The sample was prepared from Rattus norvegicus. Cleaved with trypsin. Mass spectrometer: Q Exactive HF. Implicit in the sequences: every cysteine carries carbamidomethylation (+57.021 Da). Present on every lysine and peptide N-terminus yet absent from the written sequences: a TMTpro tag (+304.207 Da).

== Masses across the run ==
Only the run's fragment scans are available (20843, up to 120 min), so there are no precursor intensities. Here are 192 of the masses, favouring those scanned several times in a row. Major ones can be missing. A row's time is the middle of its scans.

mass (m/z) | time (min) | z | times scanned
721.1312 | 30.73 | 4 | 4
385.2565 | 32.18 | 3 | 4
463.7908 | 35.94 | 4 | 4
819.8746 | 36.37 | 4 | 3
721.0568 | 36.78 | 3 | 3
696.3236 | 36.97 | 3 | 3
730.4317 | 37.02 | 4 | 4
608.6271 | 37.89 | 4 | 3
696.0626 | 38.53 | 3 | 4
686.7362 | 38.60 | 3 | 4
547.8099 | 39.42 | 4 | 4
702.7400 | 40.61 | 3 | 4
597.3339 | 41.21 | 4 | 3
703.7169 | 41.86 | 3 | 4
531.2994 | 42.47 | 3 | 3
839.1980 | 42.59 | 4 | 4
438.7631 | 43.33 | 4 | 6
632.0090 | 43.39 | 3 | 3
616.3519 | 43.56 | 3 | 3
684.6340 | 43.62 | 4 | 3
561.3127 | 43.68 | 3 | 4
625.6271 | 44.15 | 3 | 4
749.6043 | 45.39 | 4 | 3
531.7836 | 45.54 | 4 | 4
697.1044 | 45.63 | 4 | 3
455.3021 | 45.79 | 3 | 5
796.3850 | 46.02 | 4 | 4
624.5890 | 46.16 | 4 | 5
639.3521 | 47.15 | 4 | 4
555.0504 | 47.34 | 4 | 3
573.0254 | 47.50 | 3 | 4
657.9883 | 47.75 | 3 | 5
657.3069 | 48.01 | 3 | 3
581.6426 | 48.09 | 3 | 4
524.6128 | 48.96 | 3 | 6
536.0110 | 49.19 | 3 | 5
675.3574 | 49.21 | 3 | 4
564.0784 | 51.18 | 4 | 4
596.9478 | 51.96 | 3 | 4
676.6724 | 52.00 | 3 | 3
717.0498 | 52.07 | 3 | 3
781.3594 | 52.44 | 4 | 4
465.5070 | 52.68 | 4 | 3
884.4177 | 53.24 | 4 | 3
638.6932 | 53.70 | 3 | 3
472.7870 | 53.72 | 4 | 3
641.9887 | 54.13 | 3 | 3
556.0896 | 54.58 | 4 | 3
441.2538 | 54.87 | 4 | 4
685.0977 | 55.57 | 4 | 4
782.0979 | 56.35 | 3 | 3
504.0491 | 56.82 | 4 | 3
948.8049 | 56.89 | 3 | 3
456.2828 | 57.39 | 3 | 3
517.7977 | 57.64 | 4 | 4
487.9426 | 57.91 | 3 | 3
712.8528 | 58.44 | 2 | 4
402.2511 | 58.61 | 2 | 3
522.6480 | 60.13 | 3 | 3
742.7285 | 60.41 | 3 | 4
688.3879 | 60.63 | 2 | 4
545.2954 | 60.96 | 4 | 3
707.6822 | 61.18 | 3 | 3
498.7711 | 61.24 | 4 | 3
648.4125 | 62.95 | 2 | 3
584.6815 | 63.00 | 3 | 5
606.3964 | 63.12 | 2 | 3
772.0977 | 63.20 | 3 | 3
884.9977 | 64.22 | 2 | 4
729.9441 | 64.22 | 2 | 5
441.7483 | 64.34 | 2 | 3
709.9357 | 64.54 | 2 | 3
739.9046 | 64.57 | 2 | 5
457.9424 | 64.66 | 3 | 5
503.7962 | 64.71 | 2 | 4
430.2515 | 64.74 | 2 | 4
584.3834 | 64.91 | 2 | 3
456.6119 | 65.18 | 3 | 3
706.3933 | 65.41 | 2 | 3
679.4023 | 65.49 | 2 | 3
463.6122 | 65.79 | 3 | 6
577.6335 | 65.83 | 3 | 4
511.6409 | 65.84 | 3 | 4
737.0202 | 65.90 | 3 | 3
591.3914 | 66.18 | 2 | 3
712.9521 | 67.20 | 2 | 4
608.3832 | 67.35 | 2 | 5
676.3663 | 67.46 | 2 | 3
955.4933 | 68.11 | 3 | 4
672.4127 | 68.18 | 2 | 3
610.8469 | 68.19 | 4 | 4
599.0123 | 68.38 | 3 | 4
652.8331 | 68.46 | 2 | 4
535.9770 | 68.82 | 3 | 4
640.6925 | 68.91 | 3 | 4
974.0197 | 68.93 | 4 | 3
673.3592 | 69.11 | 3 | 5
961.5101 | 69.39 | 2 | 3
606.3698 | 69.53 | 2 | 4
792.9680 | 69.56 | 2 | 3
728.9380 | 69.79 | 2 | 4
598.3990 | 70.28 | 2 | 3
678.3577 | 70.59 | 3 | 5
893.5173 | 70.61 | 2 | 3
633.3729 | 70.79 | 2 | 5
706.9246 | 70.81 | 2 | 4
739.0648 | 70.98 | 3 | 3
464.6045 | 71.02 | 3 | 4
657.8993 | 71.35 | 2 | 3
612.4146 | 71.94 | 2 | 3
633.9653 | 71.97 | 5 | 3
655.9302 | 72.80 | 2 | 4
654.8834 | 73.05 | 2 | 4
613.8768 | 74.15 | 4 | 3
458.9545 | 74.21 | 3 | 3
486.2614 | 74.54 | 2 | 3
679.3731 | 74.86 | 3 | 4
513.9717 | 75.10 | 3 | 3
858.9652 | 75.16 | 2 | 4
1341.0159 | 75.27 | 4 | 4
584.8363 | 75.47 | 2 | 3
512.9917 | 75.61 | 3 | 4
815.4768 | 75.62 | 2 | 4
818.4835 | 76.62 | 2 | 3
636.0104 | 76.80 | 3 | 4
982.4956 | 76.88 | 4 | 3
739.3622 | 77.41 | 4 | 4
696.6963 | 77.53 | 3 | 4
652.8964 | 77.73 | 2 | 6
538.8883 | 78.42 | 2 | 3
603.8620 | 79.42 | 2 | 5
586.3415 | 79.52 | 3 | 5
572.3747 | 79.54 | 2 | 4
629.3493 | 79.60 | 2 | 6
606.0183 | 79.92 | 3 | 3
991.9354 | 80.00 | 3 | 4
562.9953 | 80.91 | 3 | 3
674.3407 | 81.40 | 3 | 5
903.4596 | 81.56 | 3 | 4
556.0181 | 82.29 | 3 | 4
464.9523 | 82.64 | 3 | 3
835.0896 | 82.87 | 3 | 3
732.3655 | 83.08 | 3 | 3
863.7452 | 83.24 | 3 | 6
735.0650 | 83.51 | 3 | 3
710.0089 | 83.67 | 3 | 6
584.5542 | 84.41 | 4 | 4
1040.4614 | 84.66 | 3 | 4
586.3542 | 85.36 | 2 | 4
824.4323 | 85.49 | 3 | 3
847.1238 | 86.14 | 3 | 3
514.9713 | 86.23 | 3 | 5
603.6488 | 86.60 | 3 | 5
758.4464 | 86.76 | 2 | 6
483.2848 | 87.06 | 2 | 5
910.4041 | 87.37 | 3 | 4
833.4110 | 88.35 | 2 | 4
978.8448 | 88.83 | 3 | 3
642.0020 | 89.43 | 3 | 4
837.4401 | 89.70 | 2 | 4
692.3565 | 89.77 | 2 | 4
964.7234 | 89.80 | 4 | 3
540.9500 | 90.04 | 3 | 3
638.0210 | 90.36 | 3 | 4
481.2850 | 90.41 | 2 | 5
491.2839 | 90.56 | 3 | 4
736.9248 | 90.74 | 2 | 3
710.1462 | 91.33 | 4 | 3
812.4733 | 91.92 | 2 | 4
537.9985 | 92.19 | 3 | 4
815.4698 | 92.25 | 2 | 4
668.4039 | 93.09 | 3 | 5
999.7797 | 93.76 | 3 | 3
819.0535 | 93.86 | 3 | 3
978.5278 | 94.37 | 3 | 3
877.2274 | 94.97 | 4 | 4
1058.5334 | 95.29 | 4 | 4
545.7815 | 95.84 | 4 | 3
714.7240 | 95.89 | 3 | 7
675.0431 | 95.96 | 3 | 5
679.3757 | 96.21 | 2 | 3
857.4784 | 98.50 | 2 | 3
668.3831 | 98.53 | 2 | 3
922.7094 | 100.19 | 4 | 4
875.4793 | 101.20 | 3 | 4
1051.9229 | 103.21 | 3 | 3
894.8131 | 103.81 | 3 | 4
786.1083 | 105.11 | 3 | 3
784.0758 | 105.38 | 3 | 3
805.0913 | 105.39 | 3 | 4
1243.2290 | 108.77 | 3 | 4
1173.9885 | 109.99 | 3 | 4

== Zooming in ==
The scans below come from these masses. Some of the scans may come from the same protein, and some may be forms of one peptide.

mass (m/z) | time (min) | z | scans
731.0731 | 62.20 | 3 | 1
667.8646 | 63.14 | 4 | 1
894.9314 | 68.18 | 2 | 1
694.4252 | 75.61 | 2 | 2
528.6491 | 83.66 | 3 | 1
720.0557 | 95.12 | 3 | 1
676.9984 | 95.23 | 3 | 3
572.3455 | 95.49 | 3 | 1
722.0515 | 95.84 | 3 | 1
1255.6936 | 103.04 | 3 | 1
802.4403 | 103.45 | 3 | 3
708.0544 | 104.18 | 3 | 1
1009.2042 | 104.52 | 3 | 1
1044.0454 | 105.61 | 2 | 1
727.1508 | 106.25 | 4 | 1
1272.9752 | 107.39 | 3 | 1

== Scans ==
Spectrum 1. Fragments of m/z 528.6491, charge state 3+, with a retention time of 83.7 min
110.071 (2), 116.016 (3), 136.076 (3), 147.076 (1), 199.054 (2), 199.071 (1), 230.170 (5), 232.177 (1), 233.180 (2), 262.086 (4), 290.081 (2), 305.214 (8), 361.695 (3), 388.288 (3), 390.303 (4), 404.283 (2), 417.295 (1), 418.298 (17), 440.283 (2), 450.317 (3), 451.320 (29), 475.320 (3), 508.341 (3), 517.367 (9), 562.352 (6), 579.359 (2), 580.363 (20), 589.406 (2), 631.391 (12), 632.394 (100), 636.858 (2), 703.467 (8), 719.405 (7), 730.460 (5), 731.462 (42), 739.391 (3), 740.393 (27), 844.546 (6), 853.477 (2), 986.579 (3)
Potential peptides:
#1 LVDVICEK, 0.99
Protein: Ras-related protein Rab-3A (Rab3a, P63012)
Fragment annotation: 632.394 = b3, 731.462 = b4, 451.320 = y1, 740.393 = y3, 580.363 = y2, 418.298 = b1, 517.367 = b2, 305.214 = whole tag, 703.467 = a4, 844.546 = b5, 562.352 = y2-18, 262.086 = CE-28 internal, 390.303 = a1, 361.695 = y3-18^2, 290.081 = CE internal, 853.477 = y4

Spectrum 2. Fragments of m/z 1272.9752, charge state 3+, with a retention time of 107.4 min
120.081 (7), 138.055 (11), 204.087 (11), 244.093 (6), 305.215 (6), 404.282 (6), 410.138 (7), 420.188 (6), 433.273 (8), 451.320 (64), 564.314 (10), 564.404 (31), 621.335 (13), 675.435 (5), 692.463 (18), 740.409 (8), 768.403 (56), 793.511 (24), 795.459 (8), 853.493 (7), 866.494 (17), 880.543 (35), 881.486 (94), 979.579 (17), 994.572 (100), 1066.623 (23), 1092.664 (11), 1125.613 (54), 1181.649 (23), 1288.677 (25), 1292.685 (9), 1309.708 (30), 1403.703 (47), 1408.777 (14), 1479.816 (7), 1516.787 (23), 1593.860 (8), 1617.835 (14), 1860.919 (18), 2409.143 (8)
Potential peptides:
#1 GAMGFILMYDITNEESFNAVQDWSTQIK, 0.99
Protein: Ras-related protein Rab-3A (Rab3a, P63012) (or a close relative)
Fragment annotation: 994.572 = b7, 881.486 = b6, 451.320 = y1, 768.403 = b5, 1125.613 = b8, 1403.703 = b10, 880.543 = y5, 564.404 = y2, 1309.708 = y8, 1288.677 = b9, 793.511 = y4, 1516.787 = b11, 1066.623 = y6, 1181.649 = y7, 1860.919 = b14, 692.463 = y3, 1617.835 = b12, 1408.777 = y9, 621.335 = b4, 564.314 = b3, 1292.685 = y8-17, 2409.143 = b19, 1593.860 = y11, 433.273 = b2, 740.409 = y10^2, 120.081 = imm. F, 1479.816 = y10, 410.138 = MYD internal, 853.493 = a6, 305.215 = whole tag, 244.093 = NE internal, 420.188 = SFNA internal, 675.435 = y3-17

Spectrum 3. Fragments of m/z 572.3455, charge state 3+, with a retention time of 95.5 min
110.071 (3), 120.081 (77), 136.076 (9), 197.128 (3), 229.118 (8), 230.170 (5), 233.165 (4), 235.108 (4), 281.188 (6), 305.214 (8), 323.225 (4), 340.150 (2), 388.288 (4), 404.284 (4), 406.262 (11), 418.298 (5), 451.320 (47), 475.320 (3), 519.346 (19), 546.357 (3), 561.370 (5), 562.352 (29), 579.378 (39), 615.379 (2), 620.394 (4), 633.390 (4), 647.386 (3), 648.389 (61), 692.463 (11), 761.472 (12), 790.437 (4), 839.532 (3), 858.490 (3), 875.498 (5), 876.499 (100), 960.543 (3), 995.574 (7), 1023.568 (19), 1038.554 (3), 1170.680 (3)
Potential peptides:
#1 TIEIDFLQK, 0.99
Protein: Vesicle-fusing ATPase (Nsf, Q9QUL6)
Fragment annotation: 876.499 = b5, 120.081 = imm. F, 648.389 = b3, 451.320 = y1, 579.378 = y2, 562.352 = y2-17, 1023.568 = b6, 519.346 = b2, 761.472 = b4, 406.262 = b1, 692.463 = y3, 305.214 = whole tag, 229.118 = ID internal, 995.574 = a6, 561.370 = y2-18, 620.394 = a3, 839.532 = y4, 858.490 = b5-18

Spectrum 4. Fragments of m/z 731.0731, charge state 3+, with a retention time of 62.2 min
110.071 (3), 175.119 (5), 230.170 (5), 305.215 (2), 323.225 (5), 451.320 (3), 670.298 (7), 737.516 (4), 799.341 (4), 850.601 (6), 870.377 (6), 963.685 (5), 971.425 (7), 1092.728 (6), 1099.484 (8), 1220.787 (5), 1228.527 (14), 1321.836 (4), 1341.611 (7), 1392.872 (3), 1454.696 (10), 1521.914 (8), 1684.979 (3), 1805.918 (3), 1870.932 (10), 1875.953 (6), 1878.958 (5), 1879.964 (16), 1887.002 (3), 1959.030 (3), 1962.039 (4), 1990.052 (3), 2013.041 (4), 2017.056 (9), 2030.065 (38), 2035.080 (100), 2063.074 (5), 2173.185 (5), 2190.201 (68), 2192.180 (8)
Potential peptides:
#1 KLIEQTAEYACTR, 0.99
Protein: Complex I assembly factor ACAD9, mitochondrial (Acad9, B1WC61)
Fragment annotation: 1228.527 = y10, 1454.696 = y12, 1099.484 = y9, 1521.914 = b8, 1341.611 = y11, 670.298 = y5, 971.425 = y8, 850.601 = b2, 1092.728 = b4, 870.377 = y7, 963.685 = b3, 175.119 = y1, 1220.787 = b5, 737.516 = b1, 1321.836 = b6, 799.341 = y6, 1392.872 = b7, 1684.979 = b9, 305.215 = whole tag

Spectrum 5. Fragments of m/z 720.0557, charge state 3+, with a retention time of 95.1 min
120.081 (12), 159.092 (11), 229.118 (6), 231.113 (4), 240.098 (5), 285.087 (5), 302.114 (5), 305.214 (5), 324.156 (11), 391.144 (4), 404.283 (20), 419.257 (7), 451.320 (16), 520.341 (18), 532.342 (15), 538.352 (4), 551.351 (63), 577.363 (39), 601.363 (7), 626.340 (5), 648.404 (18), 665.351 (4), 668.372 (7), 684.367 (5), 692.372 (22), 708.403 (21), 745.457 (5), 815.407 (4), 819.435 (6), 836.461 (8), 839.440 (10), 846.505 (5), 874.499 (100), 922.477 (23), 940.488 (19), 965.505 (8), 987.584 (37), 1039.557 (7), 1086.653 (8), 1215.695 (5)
Potential peptides:
#1 VFPPEIVEQM[Oxidation]GCK, 0.99
Protein: Vesicle-fusing ATPase (Nsf, Q9QUL6)
Fragment annotation: 874.499 = b5, 551.351 = b2, 987.584 = b6, 404.283 = b1, 648.404 = b3, 451.320 = y1, 120.081 = imm. F, 324.156 = PPE internal, 1086.653 = b7, 668.372 = y3, 229.118 = VE internal, 745.457 = b4, 305.214 = whole tag, 846.505 = a5, 1215.695 = b8, 815.407 = y4, 665.351 = PPEIVE internal

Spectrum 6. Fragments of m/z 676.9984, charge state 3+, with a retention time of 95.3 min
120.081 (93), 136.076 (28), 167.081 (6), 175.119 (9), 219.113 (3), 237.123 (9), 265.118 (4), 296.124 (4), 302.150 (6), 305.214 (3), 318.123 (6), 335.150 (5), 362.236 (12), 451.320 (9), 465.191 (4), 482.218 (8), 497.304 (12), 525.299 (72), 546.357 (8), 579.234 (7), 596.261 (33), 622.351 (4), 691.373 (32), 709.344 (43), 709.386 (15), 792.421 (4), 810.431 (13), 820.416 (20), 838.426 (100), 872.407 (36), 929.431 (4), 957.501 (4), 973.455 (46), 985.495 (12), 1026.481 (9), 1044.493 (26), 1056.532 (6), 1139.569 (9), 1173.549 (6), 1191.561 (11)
Potential peptides:
#1 GYPSEFATYLNFCR, 0.99
Protein: Casein kinase I isoform delta (Csnk1d, Q06486)
Fragment annotation: 838.426 = b5, 120.081 = imm. F, 525.299 = b2, 973.455 = y7, 709.344 = y5, 872.407 = y6, 596.261 = y4, 691.373 = b4-18, 136.076 = imm. Y, 1044.493 = y8, 820.416 = b5-18, 709.386 = b4, 810.431 = a5, 497.304 = a2, 985.495 = b6, 362.236 = b1, 1191.561 = y9, 1026.481 = y8-18, 1139.569 = b8-18, 175.119 = y1, 237.123 = TY-28 internal, 482.218 = y3, 579.234 = y4-17, 318.123 = y2-17, 1173.549 = y9-18, 1056.532 = b7, 335.150 = y2, 622.351 = b3, 465.191 = y3-17, 957.501 = a6, 265.118 = TY internal, 219.113 = FA internal, 305.214 = whole tag

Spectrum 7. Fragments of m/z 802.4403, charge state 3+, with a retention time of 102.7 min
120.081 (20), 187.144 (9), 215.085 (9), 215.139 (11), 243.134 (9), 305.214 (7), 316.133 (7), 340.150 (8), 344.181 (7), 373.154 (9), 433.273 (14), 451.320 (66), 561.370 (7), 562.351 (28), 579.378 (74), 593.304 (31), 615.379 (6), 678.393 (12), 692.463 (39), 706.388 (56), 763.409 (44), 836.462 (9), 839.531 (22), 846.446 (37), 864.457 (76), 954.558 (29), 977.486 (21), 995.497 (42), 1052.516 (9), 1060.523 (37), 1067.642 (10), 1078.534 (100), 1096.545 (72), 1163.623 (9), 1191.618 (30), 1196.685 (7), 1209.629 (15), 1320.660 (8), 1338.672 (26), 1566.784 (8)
Against scan 3, this peptide measures about 690.28 Da heavier. Shared peaks include that scan's y1, y2, y3 and y4. Moved by the same mass: that scan's b1 to 1096.545 (b7 here), b2 to 1209.629 (b8 here), b3 to 1338.672 (b9 here), b5 to 1566.784 (b11 here).
Potential peptides:
#1 QCIGTMTIEIDFLQK, 0.99
Protein: Vesicle-fusing ATPase (Nsf, Q9QUL6)
Fragment annotation: 1078.534 = b7-18, 864.457 = b5, 579.378 = y2, 1096.545 = b7, 451.320 = y1, 706.388 = b3, 763.409 = b4, 995.497 = b6, 692.463 = y3, 846.446 = b5-18, 593.304 = b2, 1191.618 = b8-18, 954.558 = y5, 562.351 = y2-17, 1338.672 = b9, 839.531 = y4, 977.486 = b6-18, 120.081 = imm. F, 1209.629 = b8, 433.273 = b1, 678.393 = a3, 215.139 = TI internal, 1067.642 = y6, 836.462 = a5, 187.144 = TI-28 internal, 243.134 = IE internal, 1320.660 = b9-18, 1566.784 = b11, 305.214 = whole tag, 561.370 = y2-18, 1196.685 = y7, 344.181 = TIE internal

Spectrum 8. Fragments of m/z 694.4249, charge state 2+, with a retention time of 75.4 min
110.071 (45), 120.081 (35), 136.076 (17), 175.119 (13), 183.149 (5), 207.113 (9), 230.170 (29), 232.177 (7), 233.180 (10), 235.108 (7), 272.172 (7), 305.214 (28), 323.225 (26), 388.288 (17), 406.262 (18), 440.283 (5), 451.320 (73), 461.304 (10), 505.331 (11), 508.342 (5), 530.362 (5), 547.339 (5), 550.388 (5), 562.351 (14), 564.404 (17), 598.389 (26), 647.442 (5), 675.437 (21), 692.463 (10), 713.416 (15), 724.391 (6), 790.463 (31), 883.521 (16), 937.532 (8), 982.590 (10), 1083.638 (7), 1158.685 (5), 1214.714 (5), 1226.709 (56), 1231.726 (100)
Potential peptides:
#1 TVGIDFK, 0.99
Protein: Ras-related protein Rab-3A (Rab3a, P63012) (or a close relative)
Fragment annotation: 451.320 = y1, 120.081 = imm. F, 790.463 = b5, 305.214 = whole tag, 598.389 = y2, 675.437 = b4, 406.262 = b1, 883.521 = y5, 713.416 = y3, 562.351 = b3, 505.331 = b2, 982.590 = y6, 937.532 = b6, 647.442 = a4

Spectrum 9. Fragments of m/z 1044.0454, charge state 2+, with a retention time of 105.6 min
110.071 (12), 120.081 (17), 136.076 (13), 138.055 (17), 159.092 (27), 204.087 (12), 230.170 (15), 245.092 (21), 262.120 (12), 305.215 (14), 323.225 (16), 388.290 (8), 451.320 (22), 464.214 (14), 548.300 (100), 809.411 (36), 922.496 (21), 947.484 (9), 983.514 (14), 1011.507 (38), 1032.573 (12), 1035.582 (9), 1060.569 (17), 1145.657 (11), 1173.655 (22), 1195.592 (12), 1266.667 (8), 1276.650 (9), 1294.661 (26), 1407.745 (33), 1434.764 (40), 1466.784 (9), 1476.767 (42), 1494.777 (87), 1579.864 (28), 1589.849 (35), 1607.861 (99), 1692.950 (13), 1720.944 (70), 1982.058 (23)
Potential peptides: unidentified

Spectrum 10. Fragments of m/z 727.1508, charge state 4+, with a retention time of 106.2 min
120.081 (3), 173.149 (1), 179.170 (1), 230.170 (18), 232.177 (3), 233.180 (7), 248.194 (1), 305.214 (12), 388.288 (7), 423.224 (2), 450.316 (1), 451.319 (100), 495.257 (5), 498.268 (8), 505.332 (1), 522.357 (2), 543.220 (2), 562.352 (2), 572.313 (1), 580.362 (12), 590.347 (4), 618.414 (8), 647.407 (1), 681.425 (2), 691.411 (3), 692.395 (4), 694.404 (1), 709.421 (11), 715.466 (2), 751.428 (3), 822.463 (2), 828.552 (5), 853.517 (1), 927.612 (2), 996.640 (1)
Potential peptides:
#1 LSIPLVSLDVPSGWDAEAGGDAK, 0.90
Protein: YjeF N-terminal domain containing 3 (Yjefn3, F1M695)
Fragment annotation: 451.319 = y1, 305.214 = whole tag, 618.414 = b3, 828.552 = b5, 751.428 = y5, 522.357 = y2, 715.466 = b4, 927.612 = b6, 543.220 = PSGWD internal, 822.463 = y6, 996.640 = b7-18, 505.332 = b2, 694.404 = y4

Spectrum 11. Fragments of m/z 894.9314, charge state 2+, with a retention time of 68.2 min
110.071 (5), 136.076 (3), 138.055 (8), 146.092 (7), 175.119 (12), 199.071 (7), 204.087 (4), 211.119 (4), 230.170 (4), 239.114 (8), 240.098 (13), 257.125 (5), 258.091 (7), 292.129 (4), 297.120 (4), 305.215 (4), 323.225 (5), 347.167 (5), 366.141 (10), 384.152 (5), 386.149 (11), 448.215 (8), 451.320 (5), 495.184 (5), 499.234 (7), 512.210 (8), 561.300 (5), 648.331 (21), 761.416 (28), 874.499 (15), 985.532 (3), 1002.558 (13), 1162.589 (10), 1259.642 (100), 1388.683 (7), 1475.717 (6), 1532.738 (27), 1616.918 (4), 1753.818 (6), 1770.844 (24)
Potential peptides: unidentified

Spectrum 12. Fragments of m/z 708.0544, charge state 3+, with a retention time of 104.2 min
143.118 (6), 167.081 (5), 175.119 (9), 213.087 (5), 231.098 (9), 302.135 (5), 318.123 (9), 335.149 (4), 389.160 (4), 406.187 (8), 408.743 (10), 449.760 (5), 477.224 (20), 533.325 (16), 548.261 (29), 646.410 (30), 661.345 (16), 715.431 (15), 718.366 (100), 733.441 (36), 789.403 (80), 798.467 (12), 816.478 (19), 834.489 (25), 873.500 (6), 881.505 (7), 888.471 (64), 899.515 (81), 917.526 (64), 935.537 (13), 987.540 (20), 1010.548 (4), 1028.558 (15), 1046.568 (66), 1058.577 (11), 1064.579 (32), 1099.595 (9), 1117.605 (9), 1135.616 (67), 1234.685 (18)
Potential peptides:
#1 LDLSTTEAVVAGIAAACR, 0.99
Protein: Trifunctional purine biosynthetic protein adenosine-3 (Gart, A6JLG8)
Fragment annotation: 718.366 = y7, 789.403 = y8, 1135.616 = b8, 1046.568 = b7-18, 888.471 = y9, 917.526 = b6-18, 733.441 = b4, 1064.579 = b7, 646.410 = b3, 548.261 = y5, 834.489 = b5, 477.224 = y4, 987.540 = y10, 816.478 = b5-18, 1234.685 = b9, 533.325 = b2, 661.345 = y6, 715.431 = b4-18, 935.537 = b6, 1058.577 = y11, 231.098 = TE internal, 1117.605 = b8-18, 318.123 = y2-17, 175.119 = y1, 406.187 = y3, 213.087 = TE-18 internal, 302.135 = TEA internal, 389.160 = y3-17, 335.149 = y2

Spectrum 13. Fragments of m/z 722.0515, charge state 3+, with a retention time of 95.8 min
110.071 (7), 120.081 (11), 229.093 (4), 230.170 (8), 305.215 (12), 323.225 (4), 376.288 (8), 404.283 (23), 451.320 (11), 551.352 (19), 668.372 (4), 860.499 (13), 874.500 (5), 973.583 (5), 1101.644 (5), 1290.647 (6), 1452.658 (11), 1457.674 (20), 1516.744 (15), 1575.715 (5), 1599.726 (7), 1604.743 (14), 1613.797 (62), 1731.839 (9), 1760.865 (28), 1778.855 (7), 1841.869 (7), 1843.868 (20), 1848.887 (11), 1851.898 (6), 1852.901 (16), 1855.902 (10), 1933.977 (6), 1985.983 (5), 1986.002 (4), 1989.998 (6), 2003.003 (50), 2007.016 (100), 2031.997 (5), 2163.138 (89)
Relative to scan 5, this peptide measures about 5.99 Da heavier. Shared peaks include that scan's b1, b2, b5, y1 and y3.
Potential peptides:
#1 VFPPEIVEQMGCK, carrying a sodium ion in place of a proton (+21.982 Da) at an undetermined site, 0.90
Protein: Vesicle-fusing ATPase (Nsf, Q9QUL6)
Fragment annotation: 1613.797 = y11, 1760.865 = y12, 404.283 = b1, 551.352 = b2, 1516.744 = y10, 305.215 = whole tag, 120.081 = imm. F, 451.320 = y1, 376.288 = a1, 1290.647 = y8, 874.500 = b5, 668.372 = y3

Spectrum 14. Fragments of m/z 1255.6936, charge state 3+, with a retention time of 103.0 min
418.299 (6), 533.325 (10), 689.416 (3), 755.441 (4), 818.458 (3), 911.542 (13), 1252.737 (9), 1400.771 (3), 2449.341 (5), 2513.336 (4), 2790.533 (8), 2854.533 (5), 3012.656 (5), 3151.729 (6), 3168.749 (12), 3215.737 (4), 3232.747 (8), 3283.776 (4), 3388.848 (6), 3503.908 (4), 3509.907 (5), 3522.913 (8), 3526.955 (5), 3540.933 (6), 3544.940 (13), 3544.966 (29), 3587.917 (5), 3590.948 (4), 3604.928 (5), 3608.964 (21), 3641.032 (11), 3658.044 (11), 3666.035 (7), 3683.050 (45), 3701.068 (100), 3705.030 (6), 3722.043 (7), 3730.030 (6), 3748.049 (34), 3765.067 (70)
Potential peptides:
#1 IDGVEQLNNILVIGM[Oxidation]TNRPDLIDEALLRPGR, 0.90
Protein: Vesicle-fusing ATPase (Nsf, Q9QUL6)
Fragment annotation: 3765.067 = p, 911.542 = y8, 3168.749 = y29-64, 533.325 = b2, 1252.737 = y11, 3232.747 = y29, 2790.533 = b23-64, 418.299 = b1, 2449.341 = b20-64, 3526.955 = b30-64, 2854.533 = b23, 3012.656 = y27-64, 3590.948 = b30, 2513.336 = b20, 3283.776 = y30-64, 3215.737 = y29-17, 1400.771 = b10, 818.458 = b5, 689.416 = b4

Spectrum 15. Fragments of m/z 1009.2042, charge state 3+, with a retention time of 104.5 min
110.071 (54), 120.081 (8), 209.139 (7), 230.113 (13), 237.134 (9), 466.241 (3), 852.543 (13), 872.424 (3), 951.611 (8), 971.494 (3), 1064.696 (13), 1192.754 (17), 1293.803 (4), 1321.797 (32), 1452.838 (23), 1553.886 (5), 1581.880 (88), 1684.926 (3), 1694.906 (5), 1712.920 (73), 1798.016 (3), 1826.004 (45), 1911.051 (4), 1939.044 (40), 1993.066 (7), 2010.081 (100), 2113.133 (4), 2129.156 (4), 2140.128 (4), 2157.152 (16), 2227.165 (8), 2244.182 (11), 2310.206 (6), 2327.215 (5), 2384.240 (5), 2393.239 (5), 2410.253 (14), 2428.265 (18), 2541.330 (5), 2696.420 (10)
Potential peptides:
#1 KDVLQEMEMLNAFSTTIHVPN, 0.99
Protein: Vesicle-fusing ATPase (Nsf, Q9QUL6)
Fragment annotation: 1581.880 = b8, 1712.920 = b9, 110.071 = imm. H, 1826.004 = b10, 1321.797 = b6, 1452.838 = b7, 1192.754 = b5, 1064.696 = b4, 852.543 = b2, 230.113 = y2, 237.134 = HV internal, 2227.165 = b14-18, 120.081 = imm. F, 951.611 = b3, 209.139 = HV-28 internal, 1993.066 = b12-18, 1553.886 = a8, 1694.906 = b9-18, 2140.128 = b13-18, 1293.803 = a6, 1684.926 = a9, 1798.016 = a10, 466.241 = y4

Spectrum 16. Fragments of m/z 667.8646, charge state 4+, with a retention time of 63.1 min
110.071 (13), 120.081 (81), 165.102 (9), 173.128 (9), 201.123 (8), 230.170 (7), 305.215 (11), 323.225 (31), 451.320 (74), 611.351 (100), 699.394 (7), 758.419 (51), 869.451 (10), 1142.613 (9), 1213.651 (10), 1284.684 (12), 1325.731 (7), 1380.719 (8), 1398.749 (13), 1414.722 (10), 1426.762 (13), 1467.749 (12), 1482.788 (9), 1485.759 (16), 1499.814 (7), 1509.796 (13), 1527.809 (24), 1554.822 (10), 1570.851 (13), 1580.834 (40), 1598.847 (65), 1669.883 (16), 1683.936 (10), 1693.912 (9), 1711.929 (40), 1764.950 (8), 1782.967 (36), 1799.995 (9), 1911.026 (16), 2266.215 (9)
Potential peptides:
#1 ISNAAVSINDHTALAQFCK, 0.90
Protein: a variant or close relative of Trifunctional purine biosynthetic protein adenosine-3 (Gart, A6JLG8)
Fragment annotation: 611.351 = y2, 120.081 = imm. F, 451.320 = y1, 1598.847 = b13, 758.419 = y3, 1580.834 = b13-18, 1711.929 = b14, 1782.967 = b15, 1527.809 = b12, 1911.026 = b16, 1426.762 = b11, 1509.796 = b12-18, 1570.851 = a13, 110.071 = imm. H, 305.215 = whole tag, 869.451 = y4-17, 1683.936 = a14, 173.128 = SI-28 internal, 1693.912 = b14-18, 1764.950 = b15-18, 201.123 = SI internal, 1499.814 = a12

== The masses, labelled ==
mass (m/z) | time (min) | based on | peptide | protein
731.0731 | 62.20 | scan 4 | KLIEQTAEYACTR | Acad9
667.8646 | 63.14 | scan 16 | ISNAAVSINDHTALAQFCK | a variant or close relative of Gart
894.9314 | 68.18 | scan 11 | no label | -
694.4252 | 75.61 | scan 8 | TVGIDFK | Rab3a (or a close relative)
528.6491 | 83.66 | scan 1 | LVDVICEK | Rab3a
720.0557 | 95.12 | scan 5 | VFPPEIVEQM[Oxidation]GCK | Nsf
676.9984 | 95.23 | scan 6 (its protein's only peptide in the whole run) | GYPSEFATYLNFCR | Csnk1d (rests on one peptide)
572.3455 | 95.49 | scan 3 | TIEIDFLQK | Nsf
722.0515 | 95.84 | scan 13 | VFPPEIVEQMGCK, carrying a sodium ion in place of a proton (+21.982 Da) at an undetermined site | Nsf
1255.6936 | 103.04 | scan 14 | IDGVEQLNNILVIGM[Oxidation]TNRPDLIDEALLRPGR | Nsf
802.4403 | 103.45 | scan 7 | QCIGTMTIEIDFLQK | Nsf
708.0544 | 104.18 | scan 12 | LDLSTTEAVVAGIAAACR | Gart
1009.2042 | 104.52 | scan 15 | KDVLQEMEMLNAFSTTIHVPN | Nsf
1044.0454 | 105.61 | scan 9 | no label | -
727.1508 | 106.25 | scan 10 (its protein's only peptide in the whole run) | LSIPLVSLDVPSGWDAEAGGDAK | Yjefn3 (rests on one peptide)
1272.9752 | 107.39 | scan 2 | GAMGFILMYDITNEESFNAVQDWSTQIK | Rab3a (or a close relative)

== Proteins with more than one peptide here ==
- Scans 1, 2 and 8: 3 peptides of Ras-related protein Rab-3A (Rab3a, P63012). These scans cover residues 54-60, 94-121 and 179-186 of its 220 residues. 2 of the peptides could also come from a close relative.
- Scans 3, 5, 7, 13, 14 and 15: 5 peptides of Vesicle-fusing ATPase (Nsf, Q9QUL6). These scans cover residues 90-104, 239-251, 358-388 and 649-669 of its 744 residues.
- Scans 12 and 16: 2 peptides of Trifunctional purine biosynthetic protein adenosine-3 (Gart, A6JLG8) or of its close relatives.